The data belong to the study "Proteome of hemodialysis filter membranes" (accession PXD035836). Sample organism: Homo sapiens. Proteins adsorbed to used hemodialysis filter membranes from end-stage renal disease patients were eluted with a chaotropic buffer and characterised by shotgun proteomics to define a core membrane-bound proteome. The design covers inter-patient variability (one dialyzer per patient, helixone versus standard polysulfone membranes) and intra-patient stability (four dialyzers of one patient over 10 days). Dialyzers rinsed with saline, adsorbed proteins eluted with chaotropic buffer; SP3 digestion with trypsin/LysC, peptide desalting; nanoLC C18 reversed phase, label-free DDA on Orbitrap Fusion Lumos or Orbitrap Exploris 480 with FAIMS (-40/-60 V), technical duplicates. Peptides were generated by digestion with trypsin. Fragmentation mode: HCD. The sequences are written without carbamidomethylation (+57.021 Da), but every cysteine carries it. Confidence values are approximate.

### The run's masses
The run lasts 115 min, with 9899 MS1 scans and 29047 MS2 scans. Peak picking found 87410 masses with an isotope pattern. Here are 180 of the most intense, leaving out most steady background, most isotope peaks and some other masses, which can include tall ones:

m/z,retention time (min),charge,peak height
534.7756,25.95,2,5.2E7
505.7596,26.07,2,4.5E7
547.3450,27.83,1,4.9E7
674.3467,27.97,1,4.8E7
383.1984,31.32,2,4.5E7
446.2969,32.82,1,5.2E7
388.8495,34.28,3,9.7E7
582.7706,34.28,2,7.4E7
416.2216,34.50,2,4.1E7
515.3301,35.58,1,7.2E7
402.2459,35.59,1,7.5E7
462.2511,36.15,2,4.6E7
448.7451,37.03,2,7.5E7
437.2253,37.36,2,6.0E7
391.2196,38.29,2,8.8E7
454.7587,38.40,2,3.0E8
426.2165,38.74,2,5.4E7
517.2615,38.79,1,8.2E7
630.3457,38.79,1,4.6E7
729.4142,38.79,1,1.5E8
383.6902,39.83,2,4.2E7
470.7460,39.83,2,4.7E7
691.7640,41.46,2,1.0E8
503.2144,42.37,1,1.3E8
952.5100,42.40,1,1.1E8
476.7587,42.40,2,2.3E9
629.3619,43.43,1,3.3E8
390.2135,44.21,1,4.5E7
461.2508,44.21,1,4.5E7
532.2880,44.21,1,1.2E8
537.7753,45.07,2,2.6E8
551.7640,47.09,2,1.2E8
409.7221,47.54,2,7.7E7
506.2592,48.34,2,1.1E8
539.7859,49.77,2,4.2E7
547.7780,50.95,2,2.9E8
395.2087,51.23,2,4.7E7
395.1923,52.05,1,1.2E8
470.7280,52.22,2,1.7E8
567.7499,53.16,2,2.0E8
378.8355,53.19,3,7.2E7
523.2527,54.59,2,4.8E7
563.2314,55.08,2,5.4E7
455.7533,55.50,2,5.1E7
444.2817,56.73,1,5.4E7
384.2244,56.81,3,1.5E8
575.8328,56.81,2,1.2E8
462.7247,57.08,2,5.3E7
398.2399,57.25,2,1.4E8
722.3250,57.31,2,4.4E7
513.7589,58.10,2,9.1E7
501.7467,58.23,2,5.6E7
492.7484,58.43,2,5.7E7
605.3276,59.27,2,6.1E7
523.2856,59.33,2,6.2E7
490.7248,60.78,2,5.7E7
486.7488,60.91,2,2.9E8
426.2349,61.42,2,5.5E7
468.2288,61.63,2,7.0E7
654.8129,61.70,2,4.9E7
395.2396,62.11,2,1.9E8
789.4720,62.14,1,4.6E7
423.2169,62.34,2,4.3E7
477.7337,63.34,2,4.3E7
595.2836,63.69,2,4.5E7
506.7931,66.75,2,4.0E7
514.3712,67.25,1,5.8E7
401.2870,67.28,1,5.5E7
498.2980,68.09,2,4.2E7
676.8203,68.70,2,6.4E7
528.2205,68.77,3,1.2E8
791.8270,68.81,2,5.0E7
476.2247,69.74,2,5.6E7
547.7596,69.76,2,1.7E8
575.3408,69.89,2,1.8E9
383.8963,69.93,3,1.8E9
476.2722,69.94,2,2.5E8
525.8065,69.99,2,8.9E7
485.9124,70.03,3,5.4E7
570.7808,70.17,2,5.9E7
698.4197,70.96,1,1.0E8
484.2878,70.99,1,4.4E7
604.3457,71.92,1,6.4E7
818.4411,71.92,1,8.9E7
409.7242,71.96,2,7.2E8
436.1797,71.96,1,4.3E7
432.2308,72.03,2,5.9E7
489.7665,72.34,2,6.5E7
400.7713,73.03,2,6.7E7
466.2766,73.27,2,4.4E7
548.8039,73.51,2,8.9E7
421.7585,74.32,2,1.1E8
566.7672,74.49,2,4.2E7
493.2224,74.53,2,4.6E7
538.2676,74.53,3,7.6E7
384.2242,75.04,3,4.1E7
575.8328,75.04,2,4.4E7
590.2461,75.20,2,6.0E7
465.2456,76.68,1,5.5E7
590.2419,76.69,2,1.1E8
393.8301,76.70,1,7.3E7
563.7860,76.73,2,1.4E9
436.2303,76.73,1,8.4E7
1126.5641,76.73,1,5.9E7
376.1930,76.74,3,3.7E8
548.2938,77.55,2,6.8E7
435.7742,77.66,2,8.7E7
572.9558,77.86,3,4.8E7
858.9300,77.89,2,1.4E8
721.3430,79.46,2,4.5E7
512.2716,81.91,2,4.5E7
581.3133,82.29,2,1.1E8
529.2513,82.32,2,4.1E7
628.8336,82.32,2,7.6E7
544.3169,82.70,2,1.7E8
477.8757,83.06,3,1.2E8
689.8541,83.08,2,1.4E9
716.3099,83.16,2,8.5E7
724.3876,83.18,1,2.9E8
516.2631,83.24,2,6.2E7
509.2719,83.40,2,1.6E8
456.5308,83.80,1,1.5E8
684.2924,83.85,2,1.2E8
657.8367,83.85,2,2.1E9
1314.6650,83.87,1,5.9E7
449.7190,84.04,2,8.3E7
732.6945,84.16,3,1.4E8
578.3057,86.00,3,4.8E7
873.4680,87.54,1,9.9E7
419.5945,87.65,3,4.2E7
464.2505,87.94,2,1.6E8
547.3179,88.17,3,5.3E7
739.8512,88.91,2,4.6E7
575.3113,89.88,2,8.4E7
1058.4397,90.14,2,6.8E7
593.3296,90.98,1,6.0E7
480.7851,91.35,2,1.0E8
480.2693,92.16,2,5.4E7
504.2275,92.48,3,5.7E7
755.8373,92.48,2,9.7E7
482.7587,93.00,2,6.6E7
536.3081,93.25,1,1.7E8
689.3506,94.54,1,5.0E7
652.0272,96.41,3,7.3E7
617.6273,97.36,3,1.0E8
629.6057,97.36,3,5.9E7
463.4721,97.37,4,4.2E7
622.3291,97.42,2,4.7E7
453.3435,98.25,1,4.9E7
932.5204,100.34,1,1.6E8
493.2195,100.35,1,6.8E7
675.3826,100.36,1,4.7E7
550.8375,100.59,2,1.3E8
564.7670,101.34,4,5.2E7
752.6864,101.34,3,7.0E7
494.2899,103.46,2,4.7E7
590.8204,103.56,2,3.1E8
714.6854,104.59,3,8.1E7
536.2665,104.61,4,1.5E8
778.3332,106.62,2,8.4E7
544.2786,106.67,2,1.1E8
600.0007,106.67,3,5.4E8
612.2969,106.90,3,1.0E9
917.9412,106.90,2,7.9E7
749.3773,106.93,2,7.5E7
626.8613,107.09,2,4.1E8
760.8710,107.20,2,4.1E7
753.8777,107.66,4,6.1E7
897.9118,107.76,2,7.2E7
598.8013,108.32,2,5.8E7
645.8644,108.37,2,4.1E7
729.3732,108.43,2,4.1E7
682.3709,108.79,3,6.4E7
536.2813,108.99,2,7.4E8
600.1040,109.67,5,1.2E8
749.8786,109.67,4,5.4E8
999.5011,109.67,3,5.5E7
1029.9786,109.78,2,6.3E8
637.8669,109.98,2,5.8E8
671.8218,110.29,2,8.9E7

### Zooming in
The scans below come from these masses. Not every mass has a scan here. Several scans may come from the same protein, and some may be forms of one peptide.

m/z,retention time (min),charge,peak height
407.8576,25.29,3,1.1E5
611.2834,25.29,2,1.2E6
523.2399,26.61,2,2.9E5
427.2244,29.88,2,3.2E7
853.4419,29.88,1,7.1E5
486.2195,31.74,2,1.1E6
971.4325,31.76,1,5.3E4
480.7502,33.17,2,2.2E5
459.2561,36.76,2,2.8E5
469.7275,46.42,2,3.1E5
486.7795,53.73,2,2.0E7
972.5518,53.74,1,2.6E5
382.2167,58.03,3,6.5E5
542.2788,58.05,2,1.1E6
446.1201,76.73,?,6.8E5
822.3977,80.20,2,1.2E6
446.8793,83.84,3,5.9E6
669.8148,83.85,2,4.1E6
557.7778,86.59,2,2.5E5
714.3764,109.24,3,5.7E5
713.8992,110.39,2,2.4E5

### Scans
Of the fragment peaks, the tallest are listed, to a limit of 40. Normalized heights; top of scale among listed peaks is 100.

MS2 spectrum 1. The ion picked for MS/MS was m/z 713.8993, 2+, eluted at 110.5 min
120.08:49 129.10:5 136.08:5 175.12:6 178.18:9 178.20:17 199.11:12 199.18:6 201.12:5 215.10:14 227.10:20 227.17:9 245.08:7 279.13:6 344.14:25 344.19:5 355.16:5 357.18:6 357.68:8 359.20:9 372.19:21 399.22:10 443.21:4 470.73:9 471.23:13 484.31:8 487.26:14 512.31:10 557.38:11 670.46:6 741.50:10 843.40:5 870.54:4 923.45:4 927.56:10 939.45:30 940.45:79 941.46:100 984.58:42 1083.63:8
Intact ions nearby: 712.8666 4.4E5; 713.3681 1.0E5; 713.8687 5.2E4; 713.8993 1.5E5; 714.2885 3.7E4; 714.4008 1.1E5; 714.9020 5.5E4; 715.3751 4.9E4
Shortlist:
  VDEVGGEALGRLLV - very high, 99%
Matched peaks:
m/z 215.10: b2
m/z 344.14: b3
m/z 443.21: b4
m/z 557.38: y5
m/z 670.46: y6
m/z 741.50: y7
m/z 870.54: y8
m/z 927.56: y9
m/z 984.58: y10
m/z 1083.63: y11

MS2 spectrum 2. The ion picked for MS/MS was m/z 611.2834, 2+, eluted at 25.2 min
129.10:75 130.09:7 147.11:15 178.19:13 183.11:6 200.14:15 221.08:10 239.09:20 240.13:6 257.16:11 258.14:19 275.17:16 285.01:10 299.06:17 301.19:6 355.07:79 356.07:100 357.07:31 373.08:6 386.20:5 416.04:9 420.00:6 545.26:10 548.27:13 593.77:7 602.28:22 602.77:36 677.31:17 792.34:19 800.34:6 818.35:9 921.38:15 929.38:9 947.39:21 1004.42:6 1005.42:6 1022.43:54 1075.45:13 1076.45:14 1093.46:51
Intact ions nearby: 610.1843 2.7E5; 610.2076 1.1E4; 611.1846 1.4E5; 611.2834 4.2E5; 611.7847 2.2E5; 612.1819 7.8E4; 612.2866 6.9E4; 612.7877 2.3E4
Shortlist:
  KATEDEGSEQK - very high, 99%
Matched peaks:
m/z 129.10: y1-H2O
m/z 130.09: y1-NH3
m/z 147.11: y1
m/z 183.11: b2-NH3
m/z 200.14: b2
m/z 257.16: y2-H2O
m/z 258.14: y2-NH3
m/z 275.17: y2
m/z 301.19: b3
m/z 386.20: y3-H2O
m/z 545.26: b5
m/z 548.27: y5
m/z 602.28: precursor-H2O^2+
m/z 602.77: precursor-NH3^2+
m/z 677.31: y6
m/z 792.34: y7
m/z 800.34: b8-H2O
m/z 818.35: b8
m/z 921.38: y8
m/z 929.38: b9-H2O
m/z 947.39: b9
m/z 1004.42: y9-H2O
m/z 1005.42: y9-H2O isotope
m/z 1022.43: y9
m/z 1075.45: b10
m/z 1076.45: b10 isotope
m/z 1093.46: y10

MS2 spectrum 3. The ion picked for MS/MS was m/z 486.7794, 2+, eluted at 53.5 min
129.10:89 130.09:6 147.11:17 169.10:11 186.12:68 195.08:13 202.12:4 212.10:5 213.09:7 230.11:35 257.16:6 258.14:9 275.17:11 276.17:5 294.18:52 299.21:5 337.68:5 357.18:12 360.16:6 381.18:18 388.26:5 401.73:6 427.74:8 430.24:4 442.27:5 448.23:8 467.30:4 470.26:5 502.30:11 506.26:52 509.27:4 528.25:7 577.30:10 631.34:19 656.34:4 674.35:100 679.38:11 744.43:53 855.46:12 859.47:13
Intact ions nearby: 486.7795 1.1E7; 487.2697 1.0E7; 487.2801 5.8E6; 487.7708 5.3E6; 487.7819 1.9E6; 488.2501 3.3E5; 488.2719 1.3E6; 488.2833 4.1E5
Shortlist:
  IGKPAPDFK - very high, 99%
Matched peaks:
m/z 129.10: y1-H2O
m/z 130.09: y1-NH3
m/z 147.11: y1
m/z 276.17: y2-H2O
m/z 294.18: y2
m/z 299.21: b3
m/z 337.68: y6^2+
m/z 360.16: internal PDF
m/z 381.18: internal PAPD
m/z 401.73: y7^2+
m/z 430.24: y8^2+
m/z 467.30: b5
m/z 506.26: y4
m/z 528.25: internal PAPDF
m/z 577.30: y5
m/z 656.34: y6-H2O
m/z 674.35: y6
m/z 679.38: b7
m/z 859.47: y8
Probably mixed in: TQLENIQK [z=2] - b2 230.11, y2 275.17, y3 388.26, y4 502.30, y5 631.34, y6 744.43

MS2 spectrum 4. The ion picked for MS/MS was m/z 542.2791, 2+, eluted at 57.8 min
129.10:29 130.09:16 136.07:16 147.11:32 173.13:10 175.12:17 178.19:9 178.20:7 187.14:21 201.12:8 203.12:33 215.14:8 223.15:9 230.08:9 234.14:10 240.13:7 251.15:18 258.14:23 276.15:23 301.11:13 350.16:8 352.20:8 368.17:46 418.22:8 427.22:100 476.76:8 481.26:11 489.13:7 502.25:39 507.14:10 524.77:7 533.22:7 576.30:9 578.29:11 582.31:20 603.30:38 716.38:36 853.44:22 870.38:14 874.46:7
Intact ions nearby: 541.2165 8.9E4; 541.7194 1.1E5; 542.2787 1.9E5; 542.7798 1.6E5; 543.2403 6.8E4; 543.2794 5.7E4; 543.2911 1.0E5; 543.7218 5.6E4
Shortlist:
  MVHLTPEEK - very high, 99%
Matched peaks:
m/z 129.10: y1-H2O
m/z 130.09: y1-NH3
m/z 147.11: y1
m/z 187.14: internal LT-CO
m/z 203.12: a2
m/z 215.14: internal LT
m/z 223.15: internal HL-CO
m/z 251.15: internal HL
m/z 258.14: y2-H2O
m/z 276.15: y2
m/z 350.16: b3-H2O
m/z 352.20: internal HLT
m/z 368.17: b3
m/z 418.22: y7-H2O^2+
m/z 427.22: y7^2+
m/z 476.76: y8^2+
m/z 481.26: b4
m/z 502.25: y4
m/z 582.31: b5
m/z 603.30: y5
m/z 716.38: y6
m/z 853.44: y7

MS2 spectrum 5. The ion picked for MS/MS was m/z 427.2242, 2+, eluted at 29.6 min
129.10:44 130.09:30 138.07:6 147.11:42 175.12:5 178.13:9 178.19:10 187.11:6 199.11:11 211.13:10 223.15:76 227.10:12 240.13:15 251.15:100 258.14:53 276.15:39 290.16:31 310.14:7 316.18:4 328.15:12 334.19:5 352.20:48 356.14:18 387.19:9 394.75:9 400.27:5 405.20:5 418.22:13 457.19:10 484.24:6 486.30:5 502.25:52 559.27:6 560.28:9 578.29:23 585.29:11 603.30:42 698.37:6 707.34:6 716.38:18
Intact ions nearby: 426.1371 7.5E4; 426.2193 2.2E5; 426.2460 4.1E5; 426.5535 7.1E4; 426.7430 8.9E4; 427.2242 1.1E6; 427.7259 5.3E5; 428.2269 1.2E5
Compared with scan 4, this peptide measures about 230.11 Da lighter. Shared peaks include scan 4's y1, y2, y4, y5 and y6. Shifted by that mass: that scan's b4 to 251.15 (b2 here), b5 to 352.20 (b3 here).
Shortlist:
  HLTPEEK - very high, 99%
Matched peaks:
m/z 129.10: y1-H2O
m/z 130.09: y1-NH3
m/z 147.11: y1
m/z 199.11: internal TP
m/z 223.15: a2
m/z 227.10: internal PE
m/z 251.15: b2
m/z 258.14: y2-H2O
m/z 276.15: y2
m/z 310.14: internal TPE-H2O
m/z 328.15: internal TPE
m/z 334.19: b3-H2O
m/z 352.20: b3
m/z 356.14: internal PEE
m/z 387.19: y3-H2O
m/z 405.20: y3
m/z 418.22: precursor-H2O^2+
m/z 457.19: internal TPEE
m/z 484.24: y4-H2O
m/z 502.25: y4
m/z 560.28: b5-H2O
m/z 578.29: b5
m/z 585.29: y5-H2O
m/z 603.30: y5
m/z 698.37: y6-H2O
m/z 707.34: b6
m/z 716.38: y6

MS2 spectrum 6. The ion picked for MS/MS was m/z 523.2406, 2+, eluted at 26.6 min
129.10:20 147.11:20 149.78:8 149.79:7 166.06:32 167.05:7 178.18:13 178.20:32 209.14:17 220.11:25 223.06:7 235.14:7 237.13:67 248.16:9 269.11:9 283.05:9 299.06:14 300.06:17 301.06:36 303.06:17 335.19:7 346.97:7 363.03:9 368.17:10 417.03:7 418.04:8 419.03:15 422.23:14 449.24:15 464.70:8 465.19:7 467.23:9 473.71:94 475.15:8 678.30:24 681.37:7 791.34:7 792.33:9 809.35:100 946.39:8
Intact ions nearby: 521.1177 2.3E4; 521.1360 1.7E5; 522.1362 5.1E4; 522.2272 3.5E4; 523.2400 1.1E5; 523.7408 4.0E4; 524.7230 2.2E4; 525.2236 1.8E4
Shortlist:
  VHMNDNSTK - very high, 99%
Matched peaks:
m/z 129.10: y1-H2O
m/z 147.11: y1
m/z 209.14: a2
m/z 237.13: b2
m/z 248.16: y2
m/z 269.11: internal HM
m/z 335.19: y3
m/z 368.17: b3
m/z 449.24: y4
m/z 464.70: y8-H2O^2+
m/z 465.19: b4-NH3
m/z 473.71: y8^2+
m/z 678.30: y6
m/z 791.34: y7-H2O
m/z 809.35: y7

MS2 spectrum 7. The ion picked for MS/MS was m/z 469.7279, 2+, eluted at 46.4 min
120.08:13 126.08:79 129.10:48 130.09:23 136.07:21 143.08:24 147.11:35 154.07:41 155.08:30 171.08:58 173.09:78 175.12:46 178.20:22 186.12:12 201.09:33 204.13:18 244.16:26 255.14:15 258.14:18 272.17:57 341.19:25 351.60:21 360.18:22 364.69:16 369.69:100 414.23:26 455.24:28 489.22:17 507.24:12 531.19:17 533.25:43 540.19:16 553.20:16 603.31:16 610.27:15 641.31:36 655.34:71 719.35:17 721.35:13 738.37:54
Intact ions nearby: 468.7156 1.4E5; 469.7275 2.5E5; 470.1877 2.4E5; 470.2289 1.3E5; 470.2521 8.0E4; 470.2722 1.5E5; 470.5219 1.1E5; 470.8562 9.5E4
Shortlist:
  AEPWNHGK - very high, 99%
Matched peaks:
m/z 129.10: y1-H2O
m/z 130.09: y1-NH3
m/z 147.11: y1
m/z 173.09: a2
m/z 186.12: y2-H2O
m/z 201.09: b2
m/z 204.13: y2
m/z 341.19: y3
m/z 369.69: y6^2+
m/z 455.24: y4
m/z 641.31: y5
m/z 738.37: y6

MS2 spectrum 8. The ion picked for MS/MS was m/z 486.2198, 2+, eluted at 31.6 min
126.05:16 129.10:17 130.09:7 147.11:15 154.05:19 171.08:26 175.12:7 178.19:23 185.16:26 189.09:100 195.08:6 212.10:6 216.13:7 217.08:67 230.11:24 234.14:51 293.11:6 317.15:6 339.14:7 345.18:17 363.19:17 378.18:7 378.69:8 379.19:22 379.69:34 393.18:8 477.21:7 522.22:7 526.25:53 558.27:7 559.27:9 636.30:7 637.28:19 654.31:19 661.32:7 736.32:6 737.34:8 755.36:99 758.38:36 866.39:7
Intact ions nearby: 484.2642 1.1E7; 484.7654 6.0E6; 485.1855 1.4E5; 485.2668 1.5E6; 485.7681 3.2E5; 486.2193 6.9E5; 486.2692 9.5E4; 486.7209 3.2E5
Shortlist:
  SETQYESK - very high, 99%
Matched peaks:
m/z 129.10: y1-H2O
m/z 130.09: y1-NH3
m/z 147.11: y1
m/z 189.09: a2
m/z 212.10: internal TQ-H2O
m/z 216.13: y2-H2O
m/z 217.08: b2
m/z 230.11: internal TQ
m/z 234.14: y2
m/z 293.11: internal YE
m/z 345.18: y3-H2O
m/z 363.19: y3
m/z 378.18: y6^2+
m/z 393.18: internal TQY
m/z 477.21: precursor-H2O^2+
m/z 522.22: internal ETQY
m/z 526.25: y4
m/z 636.30: y5-H2O
m/z 637.28: y5-NH3
m/z 654.31: y5
m/z 737.34: y6-H2O
m/z 755.36: y6
m/z 866.39: y7-H2O

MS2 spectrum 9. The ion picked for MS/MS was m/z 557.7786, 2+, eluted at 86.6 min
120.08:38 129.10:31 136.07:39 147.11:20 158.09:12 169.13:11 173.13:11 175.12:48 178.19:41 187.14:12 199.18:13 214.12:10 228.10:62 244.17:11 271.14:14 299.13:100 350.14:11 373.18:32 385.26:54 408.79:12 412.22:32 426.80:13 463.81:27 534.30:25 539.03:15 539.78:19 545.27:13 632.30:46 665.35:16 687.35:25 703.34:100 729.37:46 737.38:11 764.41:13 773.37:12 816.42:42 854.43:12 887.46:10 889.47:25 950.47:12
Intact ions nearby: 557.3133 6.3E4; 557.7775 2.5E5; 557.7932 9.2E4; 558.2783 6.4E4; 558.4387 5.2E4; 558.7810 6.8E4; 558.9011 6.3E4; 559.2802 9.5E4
Shortlist:
  YGEVMPVYR with an M+1 precursor - moderate, 80%
  something unlisted - very low, 20%
Matched peaks:
m/z 136.07: immonium Y
m/z 158.09: y1-NH3
m/z 175.12: y1
m/z 350.14: b3
m/z 534.30: y4
m/z 665.35: y5
m/z 764.41: y6
m/z 950.47: y8

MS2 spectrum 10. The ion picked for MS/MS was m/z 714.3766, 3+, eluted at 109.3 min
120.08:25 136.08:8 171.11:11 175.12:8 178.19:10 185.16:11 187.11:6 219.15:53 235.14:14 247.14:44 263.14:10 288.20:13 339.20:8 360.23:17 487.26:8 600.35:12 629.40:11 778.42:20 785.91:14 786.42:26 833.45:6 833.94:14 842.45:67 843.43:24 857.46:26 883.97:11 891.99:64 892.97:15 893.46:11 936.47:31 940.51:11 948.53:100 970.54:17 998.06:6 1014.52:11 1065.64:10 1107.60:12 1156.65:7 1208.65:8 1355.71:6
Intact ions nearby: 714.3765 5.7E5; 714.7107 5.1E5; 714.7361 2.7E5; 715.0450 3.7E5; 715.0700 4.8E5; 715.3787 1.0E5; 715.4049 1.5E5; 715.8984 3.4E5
Shortlist:
  LGVSVDSQFTHLAWINTPR - very high, 99%
Matched peaks:
m/z 120.08: immonium F
m/z 171.11: b2
m/z 175.12: y1
m/z 339.20: b4-H2O
m/z 487.26: y4
m/z 600.35: y5
m/z 785.91: y13^2+
m/z 786.42: y6
m/z 843.43: y14^2+
m/z 857.46: y7
m/z 936.47: y16^2+
m/z 970.54: y8
m/z 1014.52: y18^2+
m/z 1107.60: y9
m/z 1208.65: y10

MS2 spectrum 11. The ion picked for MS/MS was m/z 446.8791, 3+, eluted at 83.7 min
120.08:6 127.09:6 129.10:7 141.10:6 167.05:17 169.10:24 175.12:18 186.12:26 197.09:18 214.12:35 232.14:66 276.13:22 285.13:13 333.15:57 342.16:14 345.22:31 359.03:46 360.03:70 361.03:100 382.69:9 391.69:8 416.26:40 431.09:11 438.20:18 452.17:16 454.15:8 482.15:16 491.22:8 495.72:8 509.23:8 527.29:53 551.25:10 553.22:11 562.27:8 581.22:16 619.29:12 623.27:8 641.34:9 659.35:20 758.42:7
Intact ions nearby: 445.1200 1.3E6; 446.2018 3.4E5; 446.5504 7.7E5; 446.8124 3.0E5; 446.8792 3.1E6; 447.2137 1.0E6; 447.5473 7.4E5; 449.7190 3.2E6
Shortlist:
  VNVDEVGGEALGR and an aluminium ion in place of three protons (+23.958 Da), position not fixed by the fragments - high, 90%
Matched peaks:
m/z 175.12: y1
m/z 186.12: a2
m/z 197.09: b2-NH3
m/z 214.12: b2
m/z 232.14: y2
m/z 276.13: y5-H2O^2+
m/z 285.13: y5^2+
m/z 333.15: y7-H2O^2+
m/z 342.16: y7^2+
m/z 345.22: y3
m/z 382.69: y8-H2O^2+
m/z 391.69: y8^2+
m/z 416.26: y4
m/z 551.25: y5-H2O

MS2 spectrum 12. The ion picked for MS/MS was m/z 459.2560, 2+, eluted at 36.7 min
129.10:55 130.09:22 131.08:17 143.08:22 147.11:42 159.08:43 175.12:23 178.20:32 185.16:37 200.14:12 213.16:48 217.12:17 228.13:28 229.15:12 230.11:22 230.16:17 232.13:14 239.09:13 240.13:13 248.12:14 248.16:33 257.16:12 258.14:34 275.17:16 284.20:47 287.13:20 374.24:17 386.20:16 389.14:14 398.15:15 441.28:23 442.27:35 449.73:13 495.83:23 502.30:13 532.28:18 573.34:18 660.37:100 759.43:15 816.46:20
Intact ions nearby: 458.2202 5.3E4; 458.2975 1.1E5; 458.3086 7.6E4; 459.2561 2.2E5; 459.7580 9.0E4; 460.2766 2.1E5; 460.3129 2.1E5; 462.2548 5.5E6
Shortlist:
  TGVSAQVQK - very high, 99%
Matched peaks:
m/z 129.10: y1-H2O
m/z 130.09: y1-NH3
m/z 131.08: a2
m/z 147.11: y1
m/z 159.08: b2
m/z 240.13: b3-H2O
m/z 257.16: y2-H2O
m/z 258.14: b3
m/z 275.17: y2
m/z 287.13: internal SAQ
m/z 374.24: y3
m/z 386.20: internal VSAQ
m/z 502.30: y4
m/z 573.34: y5
m/z 660.37: y6
m/z 759.43: y7
m/z 816.46: y8

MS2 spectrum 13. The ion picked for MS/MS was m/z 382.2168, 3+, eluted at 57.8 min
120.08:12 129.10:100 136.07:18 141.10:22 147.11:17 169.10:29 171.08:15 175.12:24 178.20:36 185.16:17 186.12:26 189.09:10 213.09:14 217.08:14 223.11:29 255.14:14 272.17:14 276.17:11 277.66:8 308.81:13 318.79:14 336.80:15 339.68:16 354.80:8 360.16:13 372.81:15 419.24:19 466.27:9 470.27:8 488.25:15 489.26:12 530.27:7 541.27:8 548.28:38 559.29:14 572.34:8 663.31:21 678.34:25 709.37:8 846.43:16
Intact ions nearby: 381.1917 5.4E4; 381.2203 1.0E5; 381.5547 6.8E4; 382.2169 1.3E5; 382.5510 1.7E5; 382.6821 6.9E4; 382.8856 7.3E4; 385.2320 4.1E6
Against scan 3, this peptide measures about 172.08 Da heavier. Shifted by that mass: scan 3's y2 to 466.27 (y4 here), y4 to 678.34 (y6 here), y6 to 846.43 (y8 here).
Shortlist:
  IGKPAPDFKAT - moderate, 65%
  something unlisted - very low, 35%
Matched peaks:
m/z 120.08: immonium F
m/z 141.10: b3-H2O^2+
m/z 339.68: y6^2+
m/z 466.27: y4
m/z 678.34: y6
m/z 846.43: y8

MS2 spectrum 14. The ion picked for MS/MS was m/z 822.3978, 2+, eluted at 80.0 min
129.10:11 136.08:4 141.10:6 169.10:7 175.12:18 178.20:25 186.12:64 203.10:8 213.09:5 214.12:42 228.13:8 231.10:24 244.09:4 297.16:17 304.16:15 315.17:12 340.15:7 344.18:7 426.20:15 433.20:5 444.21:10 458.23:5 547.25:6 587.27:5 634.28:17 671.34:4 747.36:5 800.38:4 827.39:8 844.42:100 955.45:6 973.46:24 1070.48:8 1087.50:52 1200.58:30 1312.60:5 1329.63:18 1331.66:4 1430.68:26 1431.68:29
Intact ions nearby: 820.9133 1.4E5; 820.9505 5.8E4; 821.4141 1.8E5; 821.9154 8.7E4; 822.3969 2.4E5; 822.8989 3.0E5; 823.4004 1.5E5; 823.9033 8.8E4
Shortlist:
  NVTELNEPLSNEER - very high, 99%
Matched peaks:
m/z 175.12: y1
m/z 186.12: a2
m/z 203.10: internal TE-CO
m/z 213.09: internal TE-H2O
m/z 214.12: b2
m/z 228.13: internal LN
m/z 231.10: internal TE
m/z 244.09: internal NE
m/z 297.16: b3-H2O
m/z 304.16: y2
m/z 315.17: b3
m/z 344.18: internal TEL
m/z 426.20: b4-H2O
m/z 433.20: y3
m/z 444.21: b4
m/z 458.23: internal TELN
m/z 547.25: y4
m/z 634.28: y5
m/z 671.34: b6
m/z 747.36: y6
m/z 800.38: b7
m/z 827.39: y7-NH3
m/z 844.42: y7
m/z 955.45: y8-H2O
m/z 973.46: y8
m/z 1070.48: y9-NH3
m/z 1087.50: y9
m/z 1200.58: y10
m/z 1312.60: y11-NH3
m/z 1329.63: y11
m/z 1430.68: y12
m/z 1431.68: y12 isotope

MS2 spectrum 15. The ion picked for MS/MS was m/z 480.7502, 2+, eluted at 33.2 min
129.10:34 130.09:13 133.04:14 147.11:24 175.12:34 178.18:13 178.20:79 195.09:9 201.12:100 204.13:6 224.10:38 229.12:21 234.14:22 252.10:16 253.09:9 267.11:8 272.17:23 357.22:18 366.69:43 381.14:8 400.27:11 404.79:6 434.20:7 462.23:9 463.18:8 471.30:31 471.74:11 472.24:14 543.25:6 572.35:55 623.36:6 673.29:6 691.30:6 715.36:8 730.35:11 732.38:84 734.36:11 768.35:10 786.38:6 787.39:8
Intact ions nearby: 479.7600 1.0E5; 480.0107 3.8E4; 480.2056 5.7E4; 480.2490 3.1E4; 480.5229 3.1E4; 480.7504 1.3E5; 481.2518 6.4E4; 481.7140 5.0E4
Shortlist:
  DICTAKPR - very high, 99%
Matched peaks:
m/z 133.04: immonium C(cam)
m/z 175.12: y1
m/z 201.12: a2
m/z 229.12: b2
m/z 272.17: y2
m/z 366.69: y6^2+
m/z 400.27: y3
m/z 471.30: y4
m/z 471.74: precursor-H2O^2+
m/z 472.24: precursor-NH3^2+
m/z 572.35: y5
m/z 715.36: y6-NH3
m/z 732.38: y6
m/z 786.38: b7

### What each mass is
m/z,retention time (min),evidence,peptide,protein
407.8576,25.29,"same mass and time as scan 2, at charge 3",KATEDEGSEQK,SERPINC1
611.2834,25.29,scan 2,KATEDEGSEQK,SERPINC1
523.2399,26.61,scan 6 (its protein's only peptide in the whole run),VHMNDNSTK,APBB1IP (rests on one peptide)
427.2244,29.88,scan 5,HLTPEEK,HBB (or a close relative)
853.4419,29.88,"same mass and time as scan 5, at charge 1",HLTPEEK,HBB (or a close relative)
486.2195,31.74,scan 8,SETQYESK,YWHAG
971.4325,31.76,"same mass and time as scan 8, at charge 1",SETQYESK,YWHAG
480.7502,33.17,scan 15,DICTAKPR,SERPINC1
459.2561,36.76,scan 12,TGVSAQVQK,CAPN1
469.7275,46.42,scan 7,AEPWNHGK,IGHA1
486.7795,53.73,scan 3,IGKPAPDFK,PRDX2
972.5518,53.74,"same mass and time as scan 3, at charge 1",IGKPAPDFK,PRDX2
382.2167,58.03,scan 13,IGKPAPDFKAT (uncertain),"PRDX2, if the peptide is right"
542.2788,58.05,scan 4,MVHLTPEEK,HBB (or a close relative)
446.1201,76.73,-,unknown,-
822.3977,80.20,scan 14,NVTELNEPLSNEER,YWHAG
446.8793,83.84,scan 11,VNVDEVGGEALGR with an aluminium ion in place of three protons (+23.958 Da); the site is not settled,HBB (or a close relative)
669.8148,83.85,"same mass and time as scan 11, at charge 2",VNVDEVGGEALGR + an aluminium ion in place of three protons (+23.958 Da) (site open),HBB (or a close relative)
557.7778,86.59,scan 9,YGEVMPVYR with an M+1 precursor (uncertain),-
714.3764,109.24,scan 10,LGVSVDSQFTHLAWINTPR,PRDX2
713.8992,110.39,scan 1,VDEVGGEALGRLLV,HBB (or a close relative)

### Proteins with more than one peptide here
- Scans 1, 4, 5 and 11: 4 peptides of Hemoglobin subunit beta (HBB, P68871). These scans cover residues 1-9 and 19-34 of its 147 residues. 2 of the peptides could also come from a close relative.
- Scans 2 and 15: 2 peptides of Antithrombin-III (SERPINC1, P01008). These scans cover residues 38-45 and 61-71 of its 464 residues.
- Scans 3 and 10: 2 peptides of Peroxiredoxin-2 (PRDX2, P32119). These scans cover residues 8-16 and 73-91 of its 198 residues. Scan 13 may belong here too.
- Scans 8 and 14: 2 peptides of 14-3-3 protein gamma (YWHAG, P61981). These scans cover residues 29-42 and 113-120 of its 247 residues.